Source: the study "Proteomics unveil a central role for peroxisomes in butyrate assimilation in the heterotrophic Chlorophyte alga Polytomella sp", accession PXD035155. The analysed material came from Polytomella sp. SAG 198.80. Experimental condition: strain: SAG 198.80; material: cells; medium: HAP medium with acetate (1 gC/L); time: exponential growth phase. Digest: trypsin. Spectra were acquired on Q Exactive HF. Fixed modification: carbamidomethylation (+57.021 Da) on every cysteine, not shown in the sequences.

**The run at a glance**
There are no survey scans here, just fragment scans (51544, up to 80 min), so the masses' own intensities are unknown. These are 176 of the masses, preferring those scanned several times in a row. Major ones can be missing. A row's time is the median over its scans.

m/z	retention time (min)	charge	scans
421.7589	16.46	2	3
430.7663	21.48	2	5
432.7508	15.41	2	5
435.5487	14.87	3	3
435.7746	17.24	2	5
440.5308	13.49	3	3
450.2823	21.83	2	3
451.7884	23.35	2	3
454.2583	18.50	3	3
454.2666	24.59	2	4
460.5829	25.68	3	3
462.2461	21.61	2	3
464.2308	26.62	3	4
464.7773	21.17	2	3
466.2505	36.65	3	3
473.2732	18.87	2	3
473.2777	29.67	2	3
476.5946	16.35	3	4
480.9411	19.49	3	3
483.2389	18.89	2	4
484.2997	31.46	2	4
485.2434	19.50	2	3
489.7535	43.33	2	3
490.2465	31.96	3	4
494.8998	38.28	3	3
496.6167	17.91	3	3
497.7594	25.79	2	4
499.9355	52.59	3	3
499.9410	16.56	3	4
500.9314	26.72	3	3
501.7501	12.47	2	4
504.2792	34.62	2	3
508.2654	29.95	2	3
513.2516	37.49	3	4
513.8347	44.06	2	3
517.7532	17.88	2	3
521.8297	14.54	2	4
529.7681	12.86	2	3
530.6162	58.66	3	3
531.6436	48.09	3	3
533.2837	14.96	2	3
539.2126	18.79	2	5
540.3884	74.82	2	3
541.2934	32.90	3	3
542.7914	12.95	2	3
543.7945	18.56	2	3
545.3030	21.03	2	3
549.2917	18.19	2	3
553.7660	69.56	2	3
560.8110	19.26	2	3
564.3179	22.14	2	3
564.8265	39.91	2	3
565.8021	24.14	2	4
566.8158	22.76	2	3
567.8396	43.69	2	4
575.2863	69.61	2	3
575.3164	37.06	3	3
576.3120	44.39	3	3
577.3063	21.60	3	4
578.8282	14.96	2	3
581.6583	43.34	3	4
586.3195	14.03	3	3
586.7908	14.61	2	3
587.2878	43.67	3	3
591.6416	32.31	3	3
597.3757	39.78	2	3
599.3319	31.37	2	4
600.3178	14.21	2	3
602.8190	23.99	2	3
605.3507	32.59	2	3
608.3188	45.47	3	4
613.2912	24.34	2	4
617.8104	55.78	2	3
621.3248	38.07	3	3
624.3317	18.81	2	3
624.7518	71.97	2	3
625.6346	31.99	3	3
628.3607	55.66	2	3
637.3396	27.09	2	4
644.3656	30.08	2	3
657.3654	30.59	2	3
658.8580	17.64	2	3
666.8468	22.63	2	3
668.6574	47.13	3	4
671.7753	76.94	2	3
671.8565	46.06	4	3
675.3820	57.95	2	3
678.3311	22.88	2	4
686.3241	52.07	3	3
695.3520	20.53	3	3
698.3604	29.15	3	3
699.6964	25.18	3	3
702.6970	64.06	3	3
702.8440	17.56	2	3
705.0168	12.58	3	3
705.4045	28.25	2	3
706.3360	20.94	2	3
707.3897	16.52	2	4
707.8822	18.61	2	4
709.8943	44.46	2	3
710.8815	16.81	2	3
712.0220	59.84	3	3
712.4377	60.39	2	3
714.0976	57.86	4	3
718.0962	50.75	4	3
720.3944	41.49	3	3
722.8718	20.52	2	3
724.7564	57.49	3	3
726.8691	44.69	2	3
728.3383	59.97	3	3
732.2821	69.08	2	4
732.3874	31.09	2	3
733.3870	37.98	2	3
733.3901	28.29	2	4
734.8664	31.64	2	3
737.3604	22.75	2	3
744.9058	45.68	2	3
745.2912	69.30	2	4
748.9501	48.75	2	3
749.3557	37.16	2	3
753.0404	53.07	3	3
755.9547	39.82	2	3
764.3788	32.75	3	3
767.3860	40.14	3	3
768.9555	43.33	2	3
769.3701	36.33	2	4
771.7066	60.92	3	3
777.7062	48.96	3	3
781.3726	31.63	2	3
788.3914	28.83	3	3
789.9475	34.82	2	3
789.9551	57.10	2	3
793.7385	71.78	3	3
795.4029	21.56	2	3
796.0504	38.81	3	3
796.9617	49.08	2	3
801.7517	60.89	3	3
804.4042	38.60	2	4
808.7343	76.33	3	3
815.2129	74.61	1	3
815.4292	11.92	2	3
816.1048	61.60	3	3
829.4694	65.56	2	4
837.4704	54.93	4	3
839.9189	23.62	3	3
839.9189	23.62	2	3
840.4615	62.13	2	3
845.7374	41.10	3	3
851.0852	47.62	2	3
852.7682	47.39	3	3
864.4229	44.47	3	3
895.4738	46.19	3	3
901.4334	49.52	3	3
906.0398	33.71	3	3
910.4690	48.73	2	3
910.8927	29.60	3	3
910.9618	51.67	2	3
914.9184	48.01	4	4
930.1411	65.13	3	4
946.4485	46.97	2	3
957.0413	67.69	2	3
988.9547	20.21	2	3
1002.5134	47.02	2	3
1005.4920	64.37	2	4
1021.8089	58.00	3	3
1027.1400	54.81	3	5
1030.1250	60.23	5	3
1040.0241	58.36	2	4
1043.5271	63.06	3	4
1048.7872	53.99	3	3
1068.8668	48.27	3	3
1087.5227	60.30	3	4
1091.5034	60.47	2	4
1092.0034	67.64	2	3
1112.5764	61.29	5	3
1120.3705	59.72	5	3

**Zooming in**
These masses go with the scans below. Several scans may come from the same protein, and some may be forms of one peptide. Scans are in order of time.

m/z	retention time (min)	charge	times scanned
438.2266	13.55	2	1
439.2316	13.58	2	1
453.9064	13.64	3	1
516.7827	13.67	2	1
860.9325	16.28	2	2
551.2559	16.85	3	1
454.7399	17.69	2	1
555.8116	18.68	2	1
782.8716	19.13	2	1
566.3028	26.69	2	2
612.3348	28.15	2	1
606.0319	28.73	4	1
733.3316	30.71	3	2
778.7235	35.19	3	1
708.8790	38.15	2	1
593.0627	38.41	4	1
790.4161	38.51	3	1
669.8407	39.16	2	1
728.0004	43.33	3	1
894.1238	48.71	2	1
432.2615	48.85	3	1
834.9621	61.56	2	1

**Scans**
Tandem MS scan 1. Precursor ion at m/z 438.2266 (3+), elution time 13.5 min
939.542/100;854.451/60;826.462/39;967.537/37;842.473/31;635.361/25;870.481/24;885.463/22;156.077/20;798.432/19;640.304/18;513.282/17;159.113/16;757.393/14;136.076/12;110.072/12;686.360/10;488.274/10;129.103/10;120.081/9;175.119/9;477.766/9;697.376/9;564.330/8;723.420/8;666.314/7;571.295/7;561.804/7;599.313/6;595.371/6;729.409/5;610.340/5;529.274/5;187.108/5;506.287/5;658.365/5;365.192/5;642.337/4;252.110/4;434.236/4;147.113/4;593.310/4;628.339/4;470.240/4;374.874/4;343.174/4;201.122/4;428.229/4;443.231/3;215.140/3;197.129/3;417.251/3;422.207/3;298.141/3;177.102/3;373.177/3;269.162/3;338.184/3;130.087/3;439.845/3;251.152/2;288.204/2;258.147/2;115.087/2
Assignments:
m/z 175.119: y1
m/z 417.251: y3
m/z 564.330: y4
m/z 635.361: y5
m/z 798.432: y6
m/z 885.463: y7
m/z 443.231: y7++
m/z 434.236: y7-H2O++
m/z 470.240: y8-NH3++
m/z 115.087: a2
m/z 120.081: imm(F)
m/z 136.076: imm(Y)
Assignment: AAVDASYAFNKR
Estimated confidence: 80%
Protein: Myb-like domain-containing protein (PPAR00522_LOCUS2971, A0A7S0UMB0, Polytomella parva), if the peptide is right

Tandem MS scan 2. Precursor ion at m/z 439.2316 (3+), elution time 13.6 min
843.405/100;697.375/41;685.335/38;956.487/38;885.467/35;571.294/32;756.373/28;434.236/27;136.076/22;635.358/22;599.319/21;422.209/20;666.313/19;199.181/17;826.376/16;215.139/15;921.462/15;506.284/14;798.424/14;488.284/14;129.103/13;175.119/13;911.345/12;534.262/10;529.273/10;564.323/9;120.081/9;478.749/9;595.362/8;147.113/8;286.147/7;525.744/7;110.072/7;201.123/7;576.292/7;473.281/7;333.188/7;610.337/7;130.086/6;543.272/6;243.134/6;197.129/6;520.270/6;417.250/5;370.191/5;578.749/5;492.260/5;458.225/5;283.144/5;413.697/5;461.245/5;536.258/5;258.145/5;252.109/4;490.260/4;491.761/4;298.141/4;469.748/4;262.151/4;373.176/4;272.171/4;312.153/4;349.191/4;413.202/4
Assignments:
m/z 175.119: y1
m/z 417.250: y3
m/z 564.323: y4
m/z 635.358: y5
m/z 798.424: y6
m/z 885.467: y7
m/z 956.487: y8
m/z 478.749: y8++
m/z 536.258: y9++
m/z 469.748: y8-H2O++
m/z 461.245: int AFNK
m/z 120.081: imm(F)
m/z 136.076: imm(Y)
Assignment: AAVDASYAFNKR as its M+3 isotope
Estimated confidence: 99%
Protein: Myb-like domain-containing protein (PPAR00522_LOCUS2971, A0A7S0UMB0, Polytomella parva)

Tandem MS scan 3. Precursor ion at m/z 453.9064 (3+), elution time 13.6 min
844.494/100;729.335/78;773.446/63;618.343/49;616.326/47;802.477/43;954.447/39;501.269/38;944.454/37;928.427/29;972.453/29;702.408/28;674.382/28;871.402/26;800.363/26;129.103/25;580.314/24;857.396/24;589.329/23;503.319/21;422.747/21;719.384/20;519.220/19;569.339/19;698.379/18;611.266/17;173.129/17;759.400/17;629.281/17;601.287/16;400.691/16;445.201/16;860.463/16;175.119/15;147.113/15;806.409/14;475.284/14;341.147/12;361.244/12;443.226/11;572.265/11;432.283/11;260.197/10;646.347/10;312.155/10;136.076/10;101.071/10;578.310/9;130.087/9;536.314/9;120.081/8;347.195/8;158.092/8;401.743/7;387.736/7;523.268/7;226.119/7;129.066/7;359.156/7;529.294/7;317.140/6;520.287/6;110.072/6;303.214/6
Assignments:
m/z 147.113: y1
m/z 260.197: y2
m/z 361.244: y3
m/z 432.283: y4
m/z 503.319: y5
m/z 618.343: y6
m/z 536.314: y10++
m/z 616.326: y11++
m/z 129.066: b2
m/z 445.201: b4
m/z 629.281: b6
m/z 857.396: b8
m/z 928.427: b9
m/z 129.103: y1-H2O
m/z 130.087: y1-NH3
m/z 611.266: b6-H2O
m/z 101.071: a2
m/z 601.287: a6
m/z 359.156: int DAAT
Assignment: GACRPSLDAATLK
Estimated confidence: 99%
Protein: tRNA synthetases class I catalytic domain-containing protein (PPAR00522_LOCUS7751, A0A7S0UX92, Polytomella parva)

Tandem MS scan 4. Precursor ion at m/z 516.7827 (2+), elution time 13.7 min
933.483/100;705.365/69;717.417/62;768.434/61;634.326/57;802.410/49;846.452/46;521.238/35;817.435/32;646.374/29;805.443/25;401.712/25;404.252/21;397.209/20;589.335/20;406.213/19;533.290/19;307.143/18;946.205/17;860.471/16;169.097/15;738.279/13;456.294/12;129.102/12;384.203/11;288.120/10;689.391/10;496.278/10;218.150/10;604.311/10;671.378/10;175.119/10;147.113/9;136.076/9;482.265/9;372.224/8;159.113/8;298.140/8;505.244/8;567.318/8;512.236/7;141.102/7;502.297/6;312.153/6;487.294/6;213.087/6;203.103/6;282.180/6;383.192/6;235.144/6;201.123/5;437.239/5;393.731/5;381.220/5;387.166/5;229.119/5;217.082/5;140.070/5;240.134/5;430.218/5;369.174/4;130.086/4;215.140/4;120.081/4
Assignments:
m/z 147.113: y1
m/z 218.150: y2
m/z 404.252: y4
m/z 533.290: y5
m/z 646.374: y6
m/z 717.417: y7
m/z 846.452: y8
m/z 933.483: y9
m/z 129.102: y1-H2O
m/z 130.086: y1-NH3
m/z 201.123: y2-NH3
m/z 169.097: b2-H2O
m/z 298.140: b3-H2O
m/z 369.174: b4-H2O
m/z 482.265: b5-H2O
m/z 159.113: a2
m/z 288.120: int SEA
Assignment: VSEALESVAK
Estimated confidence: 99%
Protein: tRNA synthetases class I catalytic domain-containing protein (PPAR00522_LOCUS7751, A0A7S0UX92, Polytomella parva)
Another precursor seems to contribute: ETPAIDVCK, charge 2, m/z 516.76; its peaks: y2 307.143, y3 406.213, y4 521.238, y5 634.326, y7 802.410

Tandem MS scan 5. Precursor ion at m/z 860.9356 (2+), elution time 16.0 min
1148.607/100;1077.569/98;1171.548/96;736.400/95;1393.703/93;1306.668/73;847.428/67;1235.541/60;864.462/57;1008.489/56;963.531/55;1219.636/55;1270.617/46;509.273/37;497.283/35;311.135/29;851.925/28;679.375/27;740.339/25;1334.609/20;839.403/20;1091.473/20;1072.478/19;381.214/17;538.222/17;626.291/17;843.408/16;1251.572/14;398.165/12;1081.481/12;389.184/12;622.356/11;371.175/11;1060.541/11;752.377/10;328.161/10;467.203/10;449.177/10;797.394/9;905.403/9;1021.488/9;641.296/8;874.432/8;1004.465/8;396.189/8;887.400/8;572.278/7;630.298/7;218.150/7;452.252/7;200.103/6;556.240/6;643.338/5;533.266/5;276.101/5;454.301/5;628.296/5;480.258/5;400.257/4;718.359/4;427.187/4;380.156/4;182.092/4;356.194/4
Assignments:
m/z 218.150: y2
m/z 381.214: y3
m/z 452.252: y4
m/z 509.273: y5
m/z 622.356: y6
m/z 679.375: y7
m/z 736.400: y8
m/z 864.462: y9
m/z 963.531: y10
m/z 1077.569: y11
m/z 1148.607: y12
m/z 1219.636: y13
m/z 1306.668: y14
m/z 1393.703: y15
m/z 200.103: b2
m/z 328.161: b3
m/z 847.428: y9-NH3
m/z 1060.541: y11-NH3
m/z 752.377: y16-H2O++
m/z 182.092: b2-H2O
m/z 311.135: b3-NH3
m/z 398.165: b4-NH3
m/z 556.240: b6-NH3
m/z 626.291: b7-H2O
m/z 740.339: b8-H2O
m/z 839.403: b9-H2O
m/z 851.925: parent-H2O++
m/z 356.194: int AANV
Assignment: QAQSSAANVQGGLGAYAK
Estimated confidence: 99%
Protein: tRNA synthetases class I catalytic domain-containing protein (PPAR00522_LOCUS7751, A0A7S0UX92, Polytomella parva)

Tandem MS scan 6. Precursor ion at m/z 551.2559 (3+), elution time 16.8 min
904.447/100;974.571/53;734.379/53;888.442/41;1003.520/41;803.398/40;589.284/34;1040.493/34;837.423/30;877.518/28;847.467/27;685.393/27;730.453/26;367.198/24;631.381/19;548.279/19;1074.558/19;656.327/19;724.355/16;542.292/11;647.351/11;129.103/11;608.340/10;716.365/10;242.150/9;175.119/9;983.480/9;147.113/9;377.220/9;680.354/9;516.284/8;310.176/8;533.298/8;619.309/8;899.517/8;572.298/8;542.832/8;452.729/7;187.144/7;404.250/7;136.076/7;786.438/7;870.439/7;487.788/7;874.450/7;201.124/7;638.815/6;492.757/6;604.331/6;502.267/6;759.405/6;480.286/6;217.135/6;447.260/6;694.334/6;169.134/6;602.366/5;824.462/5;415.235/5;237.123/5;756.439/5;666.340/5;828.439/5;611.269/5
Assignments:
m/z 175.119: y1
m/z 542.292: y4
m/z 656.327: y5
m/z 803.398: y6
m/z 904.447: y7
m/z 452.729: y7++
m/z 1003.520: y8
m/z 502.267: y8++
m/z 1074.558: y9
m/z 572.298: y10-H2O++
Assignment: DGGSSSSAVTFNHVMR
Estimated confidence: 90%
Protein: tRNA synthetases class I catalytic domain-containing protein (PPAR00522_LOCUS7751, A0A7S0UX92, Polytomella parva)
Another precursor seems to contribute: KPFVAIVGGSK, charge 2, m/z 551.84; its peaks: y1 147.113, y5 447.260, y7 631.381, y8 730.453, y9 877.518, y10 974.571

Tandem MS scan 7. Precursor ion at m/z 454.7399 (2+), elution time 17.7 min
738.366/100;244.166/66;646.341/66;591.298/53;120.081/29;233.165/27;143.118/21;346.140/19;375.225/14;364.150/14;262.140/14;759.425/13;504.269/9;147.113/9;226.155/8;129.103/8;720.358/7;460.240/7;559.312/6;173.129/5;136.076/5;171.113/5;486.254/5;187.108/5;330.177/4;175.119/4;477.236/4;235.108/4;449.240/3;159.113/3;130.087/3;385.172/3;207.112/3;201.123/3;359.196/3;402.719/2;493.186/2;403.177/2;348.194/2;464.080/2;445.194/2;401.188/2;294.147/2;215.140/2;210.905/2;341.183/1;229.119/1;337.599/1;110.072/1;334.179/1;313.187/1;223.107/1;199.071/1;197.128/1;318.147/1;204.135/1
Assignments:
m/z 147.113: y1
m/z 262.140: y2
m/z 375.225: y3
m/z 504.269: y4
m/z 591.298: y5
m/z 738.366: y6
m/z 171.113: b2
m/z 129.103: y1-H2O
m/z 130.087: y1-NH3
m/z 486.254: y4-H2O
m/z 720.358: y6-H2O
m/z 143.118: a2
m/z 201.123: int ID-CO
m/z 207.112: int FS-CO
m/z 229.119: int ID
m/z 235.108: int FS
m/z 334.179: int VFS
m/z 346.140: int FSE-H2O
m/z 364.150: int FSE
m/z 445.194: int SEID
m/z 477.236: int FSEI
m/z 120.081: imm(F)
Assignment: AVFSEIDK
Estimated confidence: 99%
Protein: Peptidase M24 domain-containing protein (PPAR00522_LOCUS16240, A0A7S0V915, Polytomella parva)
Another precursor seems to contribute: FLSVTDPK, charge 2, m/z 453.75; its peaks: y2 244.166, b3 348.194, y4 460.240, y5 559.312, y6 646.341, y7 759.425

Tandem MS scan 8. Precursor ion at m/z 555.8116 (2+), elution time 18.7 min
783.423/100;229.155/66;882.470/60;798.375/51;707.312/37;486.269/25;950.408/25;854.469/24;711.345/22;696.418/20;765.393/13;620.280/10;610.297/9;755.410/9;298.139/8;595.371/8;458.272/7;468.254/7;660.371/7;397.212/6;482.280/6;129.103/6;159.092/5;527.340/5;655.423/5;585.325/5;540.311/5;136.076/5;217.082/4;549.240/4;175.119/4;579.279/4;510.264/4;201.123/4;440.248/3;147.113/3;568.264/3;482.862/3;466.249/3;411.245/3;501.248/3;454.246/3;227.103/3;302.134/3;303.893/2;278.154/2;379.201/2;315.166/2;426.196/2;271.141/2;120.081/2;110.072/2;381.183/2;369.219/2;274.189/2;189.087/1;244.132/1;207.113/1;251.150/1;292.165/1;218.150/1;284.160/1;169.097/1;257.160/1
Assignments:
m/z 229.155: y2
m/z 486.269: b6
m/z 292.165: b7++
m/z 882.470: b10
m/z 397.212: b5-H2O
m/z 468.254: b6-H2O
m/z 765.393: b9-H2O
m/z 458.272: a6
m/z 854.469: a10
m/z 271.141: int AAGA
m/z 298.139: int APE
Assignment: KSAAGAPEAVPL
Estimated confidence: 40%
Protein: Peptidase M24 domain-containing protein (PPAR00522_LOCUS16240, A0A7S0V915, Polytomella parva), if the peptide is right

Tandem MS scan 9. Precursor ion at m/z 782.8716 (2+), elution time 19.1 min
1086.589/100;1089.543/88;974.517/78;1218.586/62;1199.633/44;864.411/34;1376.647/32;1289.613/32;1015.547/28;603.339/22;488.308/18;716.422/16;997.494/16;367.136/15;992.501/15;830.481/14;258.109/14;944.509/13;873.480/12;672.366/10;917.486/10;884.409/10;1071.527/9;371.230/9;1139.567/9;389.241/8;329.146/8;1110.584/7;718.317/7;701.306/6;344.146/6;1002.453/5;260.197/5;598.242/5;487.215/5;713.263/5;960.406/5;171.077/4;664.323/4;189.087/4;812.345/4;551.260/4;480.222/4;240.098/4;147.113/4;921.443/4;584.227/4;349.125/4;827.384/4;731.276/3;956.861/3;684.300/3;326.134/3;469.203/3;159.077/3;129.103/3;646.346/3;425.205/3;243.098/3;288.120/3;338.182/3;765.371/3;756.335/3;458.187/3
Assignments:
m/z 147.113: y1
m/z 260.197: y2
m/z 389.241: y3
m/z 488.308: y4
m/z 603.339: y5
m/z 716.422: y6
m/z 917.486: y8
m/z 974.517: y9
m/z 1089.543: y10
m/z 1218.586: y11
m/z 1289.613: y12
m/z 1376.647: y13
m/z 189.087: b2
m/z 129.103: y1-H2O
m/z 371.230: y3-H2O
m/z 1071.527: y10-H2O
m/z 171.077: b2-H2O
m/z 258.109: b3-H2O
m/z 329.146: b4-H2O
m/z 458.187: b5-H2O
m/z 159.077: int SA
m/z 288.120: int SAE
m/z 326.134: int DVE-H2O
m/z 344.146: int DVE
Assignment: STSAEDGSNLDVELK
Estimated confidence: 99%
Protein: tRNA synthetases class I catalytic domain-containing protein (PPAR00522_LOCUS7751, A0A7S0UX92, Polytomella parva)

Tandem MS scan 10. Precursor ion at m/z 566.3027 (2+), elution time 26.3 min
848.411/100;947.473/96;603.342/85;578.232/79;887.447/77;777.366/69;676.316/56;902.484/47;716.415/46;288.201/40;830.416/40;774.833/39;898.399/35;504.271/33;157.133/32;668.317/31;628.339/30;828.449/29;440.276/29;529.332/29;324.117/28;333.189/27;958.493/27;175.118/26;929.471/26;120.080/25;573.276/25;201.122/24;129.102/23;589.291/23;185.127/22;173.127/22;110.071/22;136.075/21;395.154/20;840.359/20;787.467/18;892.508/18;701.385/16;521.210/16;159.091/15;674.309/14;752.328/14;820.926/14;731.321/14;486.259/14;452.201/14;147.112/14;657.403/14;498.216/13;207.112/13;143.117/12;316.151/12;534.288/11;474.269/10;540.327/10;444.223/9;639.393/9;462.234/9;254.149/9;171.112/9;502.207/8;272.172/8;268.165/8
Assignments:
m/z 147.112: y1
m/z 333.189: y2
m/z 462.234: y3
m/z 676.316: y5
m/z 777.366: y6
m/z 848.411: y7
m/z 947.473: y8
m/z 185.127: b2
m/z 129.102: y1-H2O
m/z 444.223: y3-H2O
m/z 929.471: y8-H2O
m/z 157.133: a2
m/z 159.091: imm(W)
Assignment: AIVATVDEWK
Estimated confidence: 99%
Protein: tRNA synthetases class I catalytic domain-containing protein (PPAR00522_LOCUS7751, A0A7S0UX92, Polytomella parva)

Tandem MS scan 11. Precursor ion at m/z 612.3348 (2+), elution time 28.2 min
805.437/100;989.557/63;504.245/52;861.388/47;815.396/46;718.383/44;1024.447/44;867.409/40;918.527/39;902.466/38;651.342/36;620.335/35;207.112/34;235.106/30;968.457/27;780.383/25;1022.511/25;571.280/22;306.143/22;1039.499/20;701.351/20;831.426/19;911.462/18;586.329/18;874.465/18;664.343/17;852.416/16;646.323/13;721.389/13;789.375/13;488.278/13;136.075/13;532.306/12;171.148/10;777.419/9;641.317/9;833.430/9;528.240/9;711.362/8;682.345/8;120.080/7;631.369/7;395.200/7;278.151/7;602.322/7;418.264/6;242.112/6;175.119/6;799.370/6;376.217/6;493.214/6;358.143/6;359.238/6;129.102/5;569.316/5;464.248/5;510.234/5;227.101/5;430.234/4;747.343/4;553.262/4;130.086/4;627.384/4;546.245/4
Assignments:
m/z 418.264: y4
m/z 532.306: y5
m/z 631.369: y6
m/z 805.437: y8
m/z 918.527: y9
m/z 989.557: y10
m/z 235.106: b2
m/z 306.143: b3
m/z 129.102: y1-H2O
m/z 130.086: y1-NH3
m/z 789.375: b8-NH3
m/z 207.112: a2
m/z 278.151: a3
m/z 120.080: imm(F)
Assignment: SFALSSVNSAIK
Estimated confidence: 99%
Protein: tRNA synthetases class I catalytic domain-containing protein (PPAR00522_LOCUS7751, A0A7S0UX92, Polytomella parva)

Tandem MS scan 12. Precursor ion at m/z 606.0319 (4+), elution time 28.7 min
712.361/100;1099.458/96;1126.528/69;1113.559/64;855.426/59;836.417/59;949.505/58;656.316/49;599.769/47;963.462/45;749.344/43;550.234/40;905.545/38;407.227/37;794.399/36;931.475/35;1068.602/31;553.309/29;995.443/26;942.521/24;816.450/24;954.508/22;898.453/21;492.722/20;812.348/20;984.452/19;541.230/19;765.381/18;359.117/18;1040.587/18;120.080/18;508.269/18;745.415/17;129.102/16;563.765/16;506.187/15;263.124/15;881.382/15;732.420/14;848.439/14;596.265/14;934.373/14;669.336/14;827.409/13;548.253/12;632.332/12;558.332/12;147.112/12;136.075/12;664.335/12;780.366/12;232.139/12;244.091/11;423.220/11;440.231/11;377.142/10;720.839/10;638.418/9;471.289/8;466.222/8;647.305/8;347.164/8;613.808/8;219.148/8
Assignments:
m/z 440.231: y4
m/z 553.309: y5
m/z 848.439: y8
m/z 963.462: y9
m/z 1126.528: y10
m/z 563.765: y10++
m/z 712.361: y13++
m/z 780.366: b6
m/z 934.373: b16++
m/z 749.344: b20+++
m/z 812.348: y15-NH3++
m/z 136.075: imm(Y)
Assignment: Q[Deamidated]ISWYTCGPTVYDSAHLGHAR as its M+1 isotope
Estimated confidence: 55%
Alternatives: QISWYTCGPTVYDSAHLGHAR as its M+2 isotope (prob. 35%)
Protein: tRNA synthetases class I catalytic domain-containing protein (PPAR00522_LOCUS7751, A0A7S0UX92, Polytomella parva)

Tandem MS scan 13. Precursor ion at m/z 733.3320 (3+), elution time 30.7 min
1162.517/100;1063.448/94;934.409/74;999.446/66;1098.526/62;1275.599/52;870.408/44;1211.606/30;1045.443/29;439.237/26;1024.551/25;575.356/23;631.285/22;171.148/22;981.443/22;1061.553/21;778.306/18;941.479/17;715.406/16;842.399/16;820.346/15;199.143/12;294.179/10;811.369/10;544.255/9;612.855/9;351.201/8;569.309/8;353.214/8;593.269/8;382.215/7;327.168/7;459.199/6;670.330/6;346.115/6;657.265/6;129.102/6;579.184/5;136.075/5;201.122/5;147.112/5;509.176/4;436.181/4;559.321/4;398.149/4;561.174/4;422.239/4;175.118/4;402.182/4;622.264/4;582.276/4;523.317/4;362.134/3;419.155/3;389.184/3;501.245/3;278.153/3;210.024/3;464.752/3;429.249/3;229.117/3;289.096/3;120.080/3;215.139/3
Assignments:
m/z 147.112: y1
m/z 278.153: y2
m/z 544.255: y4
m/z 631.285: y5
m/z 934.409: y8
m/z 1063.448: y9
m/z 1162.517: y10
m/z 1275.599: y11
m/z 199.143: b2
m/z 129.102: y1-H2O
m/z 389.184: y3-H2O
m/z 870.408: y8-CH4SO
m/z 459.199: y8-NH3++
m/z 999.446: y9-CH4SO
m/z 1045.443: y9-H2O
m/z 1098.526: y10-CH4SO
m/z 1211.606: y11-CH4SO
m/z 171.148: a2
m/z 201.122: int VE-CO
m/z 229.117: int VE
m/z 289.096: int CQ
m/z 346.115: int GCQ
m/z 398.149: int HEM
m/z 402.182: int CQL
m/z 501.245: int CQLV
m/z 509.176: int YGCQ
m/z 136.075: imm(Y)
Assignment: VVESYGCQLVEGVM[Oxidation]SHEMK
Estimated confidence: 99%
Protein: Peptidase M24 domain-containing protein (PPAR00522_LOCUS16240, A0A7S0V915, Polytomella parva)

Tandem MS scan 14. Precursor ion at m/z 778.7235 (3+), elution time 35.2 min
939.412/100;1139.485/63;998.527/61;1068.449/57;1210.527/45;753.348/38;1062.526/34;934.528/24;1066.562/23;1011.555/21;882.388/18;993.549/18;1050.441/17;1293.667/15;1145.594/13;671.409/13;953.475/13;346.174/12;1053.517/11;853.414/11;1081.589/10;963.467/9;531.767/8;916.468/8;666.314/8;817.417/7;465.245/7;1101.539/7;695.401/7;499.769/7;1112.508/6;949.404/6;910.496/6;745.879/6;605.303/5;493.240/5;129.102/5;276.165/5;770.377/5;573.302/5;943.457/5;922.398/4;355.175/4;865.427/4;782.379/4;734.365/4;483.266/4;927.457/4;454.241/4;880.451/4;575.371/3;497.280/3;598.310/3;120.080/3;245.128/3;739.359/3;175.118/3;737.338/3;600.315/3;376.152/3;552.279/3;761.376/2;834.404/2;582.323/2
Assignments:
m/z 175.118: y1
m/z 276.165: y2
m/z 552.279: y4
m/z 666.314: y5
m/z 753.348: y6
m/z 882.388: y7
m/z 939.412: y8
m/z 1068.449: y9
m/z 1139.485: y10
m/z 1210.527: y11
m/z 1011.555: b10
m/z 1050.441: y9-H2O
m/z 993.549: b10-H2O
m/z 497.280: b10-H2O++
m/z 355.175: int PWA
m/z 454.241: int PWAV
m/z 483.266: int KPWA
m/z 120.080: imm(F)
Assignment: LKPWAVGSATLAAEGESNFETR
Estimated confidence: 99%
Protein: tRNA synthetases class I catalytic domain-containing protein (PPAR00522_LOCUS7751, A0A7S0UX92, Polytomella parva)

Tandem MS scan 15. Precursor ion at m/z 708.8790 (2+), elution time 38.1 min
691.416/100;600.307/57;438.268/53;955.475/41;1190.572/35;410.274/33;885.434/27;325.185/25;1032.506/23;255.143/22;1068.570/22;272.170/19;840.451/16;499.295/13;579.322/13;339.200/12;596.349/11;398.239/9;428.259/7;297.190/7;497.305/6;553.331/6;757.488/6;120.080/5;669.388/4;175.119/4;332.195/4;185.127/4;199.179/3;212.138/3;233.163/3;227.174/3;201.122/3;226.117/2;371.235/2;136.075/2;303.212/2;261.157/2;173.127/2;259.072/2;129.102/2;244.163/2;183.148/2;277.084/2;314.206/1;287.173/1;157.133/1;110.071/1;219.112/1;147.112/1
Assignments:
m/z 175.119: y1
m/z 600.307: y6
m/z 885.434: y9
m/z 1032.506: y10
m/z 1190.572: y12
m/z 227.174: b2
m/z 314.206: b3
m/z 199.179: a2
m/z 120.080: imm(F)
Assignment: ILSAFGLDPAAADR
Estimated confidence: 70%
Protein: tRNA synthetases class I catalytic domain-containing protein (PPAR00522_LOCUS7751, A0A7S0UX92, Polytomella parva), if the peptide is right

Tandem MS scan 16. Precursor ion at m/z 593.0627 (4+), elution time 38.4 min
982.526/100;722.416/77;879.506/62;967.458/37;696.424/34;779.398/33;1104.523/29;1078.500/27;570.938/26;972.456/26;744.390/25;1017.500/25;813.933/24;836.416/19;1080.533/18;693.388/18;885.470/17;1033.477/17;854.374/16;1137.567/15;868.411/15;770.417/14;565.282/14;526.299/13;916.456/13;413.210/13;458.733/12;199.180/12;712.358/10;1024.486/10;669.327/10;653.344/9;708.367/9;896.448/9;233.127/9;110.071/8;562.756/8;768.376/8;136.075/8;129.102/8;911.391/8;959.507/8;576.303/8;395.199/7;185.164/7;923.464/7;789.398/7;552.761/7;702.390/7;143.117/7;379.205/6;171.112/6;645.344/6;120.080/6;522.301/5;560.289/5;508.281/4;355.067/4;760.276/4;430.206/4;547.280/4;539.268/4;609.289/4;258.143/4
Assignments:
m/z 413.210: y3
m/z 526.299: y4
m/z 722.416: y6
m/z 885.470: y7
m/z 982.526: y8
m/z 770.417: y13++
m/z 813.933: y14++
m/z 171.112: b2
m/z 967.458: b9
m/z 1024.486: b10
m/z 1137.567: b11
m/z 129.102: y1-H2O
m/z 258.143: y2-H2O
m/z 395.199: y3-H2O
m/z 508.281: y4-H2O
m/z 693.388: y12-NH3++
m/z 560.289: b11-H2O++
m/z 143.117: a2
m/z 110.071: imm(H)
m/z 136.075: imm(Y)
Assignment: LGIADCLSHGLLHPYPVLHEK
Estimated confidence: 99%
Protein: Peptidase M24 domain-containing protein (PPAR00522_LOCUS16240, A0A7S0V915, Polytomella parva)

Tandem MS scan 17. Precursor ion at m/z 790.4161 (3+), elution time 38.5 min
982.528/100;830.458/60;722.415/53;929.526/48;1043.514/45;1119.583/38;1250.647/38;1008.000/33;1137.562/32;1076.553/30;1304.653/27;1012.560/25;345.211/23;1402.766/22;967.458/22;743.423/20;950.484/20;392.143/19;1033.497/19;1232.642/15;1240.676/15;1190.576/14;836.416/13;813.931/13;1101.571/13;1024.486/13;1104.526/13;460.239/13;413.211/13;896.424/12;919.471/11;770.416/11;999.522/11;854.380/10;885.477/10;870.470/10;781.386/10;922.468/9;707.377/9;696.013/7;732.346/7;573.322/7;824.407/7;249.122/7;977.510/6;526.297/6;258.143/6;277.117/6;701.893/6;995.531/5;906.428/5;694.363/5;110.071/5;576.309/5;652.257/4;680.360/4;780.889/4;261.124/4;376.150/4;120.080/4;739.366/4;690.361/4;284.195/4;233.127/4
The same neutral mass as scan 16, at another charge and at about the same time. Recurring here: scan 16's b11, y3, y4, y6, y7, y8, y13++ and y14++.
Assignments:
m/z 413.211: y3
m/z 526.297: y4
m/z 722.415: y6
m/z 885.477: y7
m/z 982.528: y8
m/z 1119.583: y9
m/z 1402.766: y12
m/z 701.893: y12++
m/z 770.416: y13++
m/z 813.931: y14++
m/z 870.470: y15++
m/z 950.484: y16++
m/z 1008.000: y17++
m/z 1043.514: y18++
m/z 696.013: y18+++
m/z 284.195: b3
m/z 967.458: b9
m/z 1024.486: b10
m/z 1137.562: b11
m/z 1250.647: b12
m/z 694.363: b13++
m/z 824.407: b15++
m/z 922.468: b17++
m/z 258.143: y2-H2O
m/z 1101.571: y9-H2O
m/z 1232.642: b12-H2O
m/z 576.309: int PVLHE
m/z 707.377: int PYPVLH
m/z 110.071: imm(H)
Assignment: LGIADCLSHGLLHPYPVLHEK
Estimated confidence: 99%
Protein: Peptidase M24 domain-containing protein (PPAR00522_LOCUS16240, A0A7S0V915, Polytomella parva)
Another precursor seems to contribute: FEDLM[Oxidation]VSGIIDPTK, charge 2, m/z 790.89; its peaks: b2 277.117, y3 345.211, b3 392.143, y4 460.239, y5 573.322, b5 652.257, y7 743.423, y8 830.458, y9 929.526, y10 1076.553

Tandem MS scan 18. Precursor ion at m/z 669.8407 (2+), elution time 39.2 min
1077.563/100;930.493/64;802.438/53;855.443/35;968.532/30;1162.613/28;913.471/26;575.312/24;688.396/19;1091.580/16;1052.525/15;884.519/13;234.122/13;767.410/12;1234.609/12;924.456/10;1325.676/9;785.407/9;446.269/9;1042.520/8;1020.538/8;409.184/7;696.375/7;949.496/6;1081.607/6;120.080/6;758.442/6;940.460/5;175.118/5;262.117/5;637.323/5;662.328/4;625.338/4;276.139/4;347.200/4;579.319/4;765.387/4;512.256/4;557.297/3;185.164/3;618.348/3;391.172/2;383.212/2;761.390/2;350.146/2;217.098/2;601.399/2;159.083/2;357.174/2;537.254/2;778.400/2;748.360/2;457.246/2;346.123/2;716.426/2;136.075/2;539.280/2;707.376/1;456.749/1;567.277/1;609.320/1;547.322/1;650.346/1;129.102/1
Assignments:
m/z 175.118: y1
m/z 347.200: y3
m/z 446.269: y4
m/z 575.312: y5
m/z 688.396: y6
m/z 802.438: y7
m/z 930.493: y8
m/z 1077.563: y9
m/z 539.280: y9++
m/z 262.117: b2
m/z 409.184: b3
m/z 557.297: y5-H2O
m/z 785.407: y7-NH3
m/z 913.471: y8-NH3
m/z 456.749: y8-H2O++
m/z 391.172: b3-H2O
m/z 234.122: a2
m/z 357.174: int NIE
m/z 120.080: imm(F)
Assignment: NFFQNIEVATR
Estimated confidence: 99%
Protein: tRNA synthetases class I catalytic domain-containing protein (PPAR00522_LOCUS7751, A0A7S0UX92, Polytomella parva)
Another precursor seems to contribute: VLGLINTHAAAALQYGIER, charge 3, m/z 670.70; its peaks: y5 637.323, y6 765.387, y9 1020.538, y10 1091.580, y11 1162.613

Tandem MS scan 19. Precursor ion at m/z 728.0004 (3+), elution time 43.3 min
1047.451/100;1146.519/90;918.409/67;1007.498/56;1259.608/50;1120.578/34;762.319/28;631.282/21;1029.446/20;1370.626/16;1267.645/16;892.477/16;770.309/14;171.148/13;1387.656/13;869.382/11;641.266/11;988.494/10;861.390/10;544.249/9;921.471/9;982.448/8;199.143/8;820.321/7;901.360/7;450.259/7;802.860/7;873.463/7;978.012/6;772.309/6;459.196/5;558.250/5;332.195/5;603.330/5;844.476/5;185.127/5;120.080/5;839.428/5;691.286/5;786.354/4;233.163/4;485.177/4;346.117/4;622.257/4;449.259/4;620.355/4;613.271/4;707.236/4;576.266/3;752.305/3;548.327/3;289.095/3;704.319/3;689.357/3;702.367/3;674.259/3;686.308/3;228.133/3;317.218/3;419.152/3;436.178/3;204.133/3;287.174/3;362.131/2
Compared with scan 13, the neutral mass is about 15.99 Da lighter. The peaks in common include scan 13's b2, y4 and y5. Moved by the same mass: scan 13's y8 to 918.409, y9 to 1047.451, y10 to 1146.519, y11 to 1259.608.
Assignments:
m/z 544.249: y4
m/z 631.282: y5
m/z 762.319: y6
m/z 861.390: y7
m/z 918.409: y8
m/z 1047.451: y9
m/z 1146.519: y10
m/z 1259.608: y11
m/z 1387.656: y12
m/z 802.860: y14++
m/z 199.143: b2
m/z 613.271: y5-H2O
m/z 1029.446: y9-H2O
m/z 1370.626: y12-NH3
m/z 171.148: a2
m/z 289.095: int CQ
m/z 346.117: int GCQ
m/z 459.196: int GCQL
m/z 485.177: int MSHE
Assignment: VVESYGCQLVEGVMSHEMK
Estimated confidence: 99%
Protein: Peptidase M24 domain-containing protein (PPAR00522_LOCUS16240, A0A7S0V915, Polytomella parva)

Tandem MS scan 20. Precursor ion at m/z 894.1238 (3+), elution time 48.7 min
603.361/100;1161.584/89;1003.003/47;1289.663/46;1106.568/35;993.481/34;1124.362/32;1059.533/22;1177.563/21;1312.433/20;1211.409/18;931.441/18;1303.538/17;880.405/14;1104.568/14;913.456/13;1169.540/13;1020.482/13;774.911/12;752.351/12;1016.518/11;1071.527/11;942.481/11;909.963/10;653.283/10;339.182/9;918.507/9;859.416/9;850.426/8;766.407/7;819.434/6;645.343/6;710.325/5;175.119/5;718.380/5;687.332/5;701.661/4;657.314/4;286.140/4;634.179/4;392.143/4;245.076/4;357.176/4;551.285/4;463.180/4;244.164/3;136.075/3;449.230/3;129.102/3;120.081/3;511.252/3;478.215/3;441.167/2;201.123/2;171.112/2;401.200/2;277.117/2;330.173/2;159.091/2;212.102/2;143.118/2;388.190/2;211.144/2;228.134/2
Assignments:
m/z 175.119: y1
m/z 603.361: y5
m/z 718.380: y6
m/z 819.434: y7
m/z 918.507: y8
m/z 1104.568: y10
m/z 1161.584: y11
m/z 645.343: y12++
m/z 909.963: y17++
m/z 1003.003: y19++
m/z 171.112: b2
m/z 286.140: b3
m/z 850.426: y16-H2O++
m/z 657.314: b6-H2O
m/z 143.118: a2
m/z 201.123: int IS
m/z 245.076: int DE
m/z 277.117: int EF
m/z 392.143: int DEF
m/z 401.200: int TLDA
m/z 463.180: int ADEF
m/z 120.081: imm(F)
Assignment: VADEFISVTLDAEKGGEVTDPAIFR as its M+1 isotope
Estimated confidence: 99%
Protein: tRNA synthetases class I catalytic domain-containing protein (PPAR00522_LOCUS7751, A0A7S0UX92, Polytomella parva)

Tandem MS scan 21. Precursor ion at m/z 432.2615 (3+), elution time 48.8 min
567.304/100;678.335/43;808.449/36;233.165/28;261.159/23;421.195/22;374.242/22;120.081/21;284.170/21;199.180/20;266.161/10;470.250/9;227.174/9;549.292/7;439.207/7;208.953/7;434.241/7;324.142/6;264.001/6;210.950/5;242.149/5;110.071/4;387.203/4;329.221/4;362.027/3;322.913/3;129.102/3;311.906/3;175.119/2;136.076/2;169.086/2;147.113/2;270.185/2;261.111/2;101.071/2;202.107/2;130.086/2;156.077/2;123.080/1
Assignments:
m/z 147.113: y1
m/z 284.170: y2
m/z 470.250: y3
m/z 567.304: y4
m/z 808.449: y6
m/z 227.174: b2
m/z 374.242: b3
m/z 129.102: y1-H2O
m/z 130.086: y1-NH3
m/z 266.161: y2-H2O
m/z 549.292: y4-H2O
m/z 678.335: y5-NH3
m/z 199.180: a2
m/z 233.165: int LF-CO
m/z 242.149: int LQ
m/z 261.159: int LF
m/z 324.142: int WH
m/z 421.195: int PWH
m/z 101.071: imm(Q)
m/z 110.071: imm(H)
m/z 120.081: imm(F)
Assignment: LLFLLQPWHK
Estimated confidence: 99%
Protein: tRNA synthetases class I catalytic domain-containing protein (PPAR00522_LOCUS7751, A0A7S0UX92, Polytomella parva)

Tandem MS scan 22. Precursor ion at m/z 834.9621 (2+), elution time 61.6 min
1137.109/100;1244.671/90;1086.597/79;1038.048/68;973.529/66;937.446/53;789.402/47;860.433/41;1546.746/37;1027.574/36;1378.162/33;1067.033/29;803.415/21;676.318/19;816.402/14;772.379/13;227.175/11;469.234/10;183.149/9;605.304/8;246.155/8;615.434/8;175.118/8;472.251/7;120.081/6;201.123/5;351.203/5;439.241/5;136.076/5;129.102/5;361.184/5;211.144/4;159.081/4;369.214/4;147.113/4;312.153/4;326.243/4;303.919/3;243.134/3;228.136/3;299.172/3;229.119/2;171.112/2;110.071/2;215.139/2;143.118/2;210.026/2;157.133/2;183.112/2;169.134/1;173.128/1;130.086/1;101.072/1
Assignments:
m/z 175.118: y1
m/z 246.155: y2
m/z 361.184: y3
m/z 676.318: y6
m/z 789.402: y7
m/z 860.433: y8
m/z 973.529: y9
m/z 1086.597: y10
m/z 1244.671: y12
m/z 312.153: b3
m/z 772.379: y7-NH3
m/z 143.118: int IG-CO
m/z 171.112: int IG
m/z 173.128: int TV-CO
m/z 183.112: int TV-H2O
m/z 183.149: int PI-CO
m/z 201.123: int TV
m/z 211.144: int PI
m/z 215.139: int TL
m/z 227.175: int LL
Assignment: DVPIGTLLAITVDDAR
Estimated confidence: 99%
Protein: Dihydrolipoamide acetyltransferase component of pyruvate dehydrogenase complex (PPAR00522_LOCUS17639, A0A7S0VLC5, Polytomella parva)

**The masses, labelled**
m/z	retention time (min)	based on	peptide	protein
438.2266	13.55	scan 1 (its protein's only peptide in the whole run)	AAVDASYAFNKR (uncertain)	Myb-like domain-containing protein (A0A7S0UMB0), if the peptide is right (rests on one peptide)
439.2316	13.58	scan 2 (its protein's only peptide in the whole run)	AAVDASYAFNKR as its M+3 isotope	Myb-like domain-containing protein (A0A7S0UMB0) (rests on one peptide)
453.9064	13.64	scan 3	GACRPSLDAATLK	tRNA synthetases class I catalytic domain-containing protein (A0A7S0UX92)
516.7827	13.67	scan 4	VSEALESVAK	tRNA synthetases class I catalytic domain-containing protein (A0A7S0UX92)
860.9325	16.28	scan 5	QAQSSAANVQGGLGAYAK	tRNA synthetases class I catalytic domain-containing protein (A0A7S0UX92)
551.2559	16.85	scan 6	DGGSSSSAVTFNHVMR	tRNA synthetases class I catalytic domain-containing protein (A0A7S0UX92)
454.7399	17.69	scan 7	AVFSEIDK	Peptidase M24 domain-containing protein (A0A7S0V915)
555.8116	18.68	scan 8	KSAAGAPEAVPL (only a guess)	Peptidase M24 domain-containing protein (A0A7S0V915), if the peptide is right
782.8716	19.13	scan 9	STSAEDGSNLDVELK	tRNA synthetases class I catalytic domain-containing protein (A0A7S0UX92)
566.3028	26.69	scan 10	AIVATVDEWK	tRNA synthetases class I catalytic domain-containing protein (A0A7S0UX92)
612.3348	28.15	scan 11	SFALSSVNSAIK	tRNA synthetases class I catalytic domain-containing protein (A0A7S0UX92)
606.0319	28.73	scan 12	Q[Deamidated]ISWYTCGPTVYDSAHLGHAR as its M+1 isotope (uncertain)	tRNA synthetases class I catalytic domain-containing protein (A0A7S0UX92)
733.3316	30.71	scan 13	VVESYGCQLVEGVM[Oxidation]SHEMK	Peptidase M24 domain-containing protein (A0A7S0V915)
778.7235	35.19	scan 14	LKPWAVGSATLAAEGESNFETR	tRNA synthetases class I catalytic domain-containing protein (A0A7S0UX92)
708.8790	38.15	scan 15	ILSAFGLDPAAADR (uncertain)	tRNA synthetases class I catalytic domain-containing protein (A0A7S0UX92), if the peptide is right
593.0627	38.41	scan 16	LGIADCLSHGLLHPYPVLHEK	Peptidase M24 domain-containing protein (A0A7S0V915)
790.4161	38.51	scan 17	LGIADCLSHGLLHPYPVLHEK	Peptidase M24 domain-containing protein (A0A7S0V915)
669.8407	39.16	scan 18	NFFQNIEVATR	tRNA synthetases class I catalytic domain-containing protein (A0A7S0UX92)
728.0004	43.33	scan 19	VVESYGCQLVEGVMSHEMK	Peptidase M24 domain-containing protein (A0A7S0V915)
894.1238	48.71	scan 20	VADEFISVTLDAEKGGEVTDPAIFR as its M+1 isotope	tRNA synthetases class I catalytic domain-containing protein (A0A7S0UX92)
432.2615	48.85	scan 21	LLFLLQPWHK	tRNA synthetases class I catalytic domain-containing protein (A0A7S0UX92)
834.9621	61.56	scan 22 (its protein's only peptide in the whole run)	DVPIGTLLAITVDDAR	Dihydrolipoamide acetyltransferase component of pyruvate dehydrogenase complex (A0A7S0VLC5) (rests on one peptide)

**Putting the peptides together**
- Scans 3, 4, 5, 6, 9, 10, 11, 12, 14, 18, 20 and 21: 12 peptides of tRNA synthetases class I catalytic domain-containing protein (PPAR00522_LOCUS7751, A0A7S0UX92, Polytomella parva). These scans cover residues 71-91, 149-160, 166-175, 238-262, 334-355, 540-554, 589-604, 795-804, 817-829, 960-969 and 990-1018 of its 1146 residues. Scan 15 may belong here too.
- Scans 7, 13, 16, 17 and 19: 3 peptides of Peptidase M24 domain-containing protein (PPAR00522_LOCUS16240, A0A7S0V915, Polytomella parva). These scans cover residues 173-191, 263-270 and 298-318 of its 388 residues. Scan 8 may belong here too.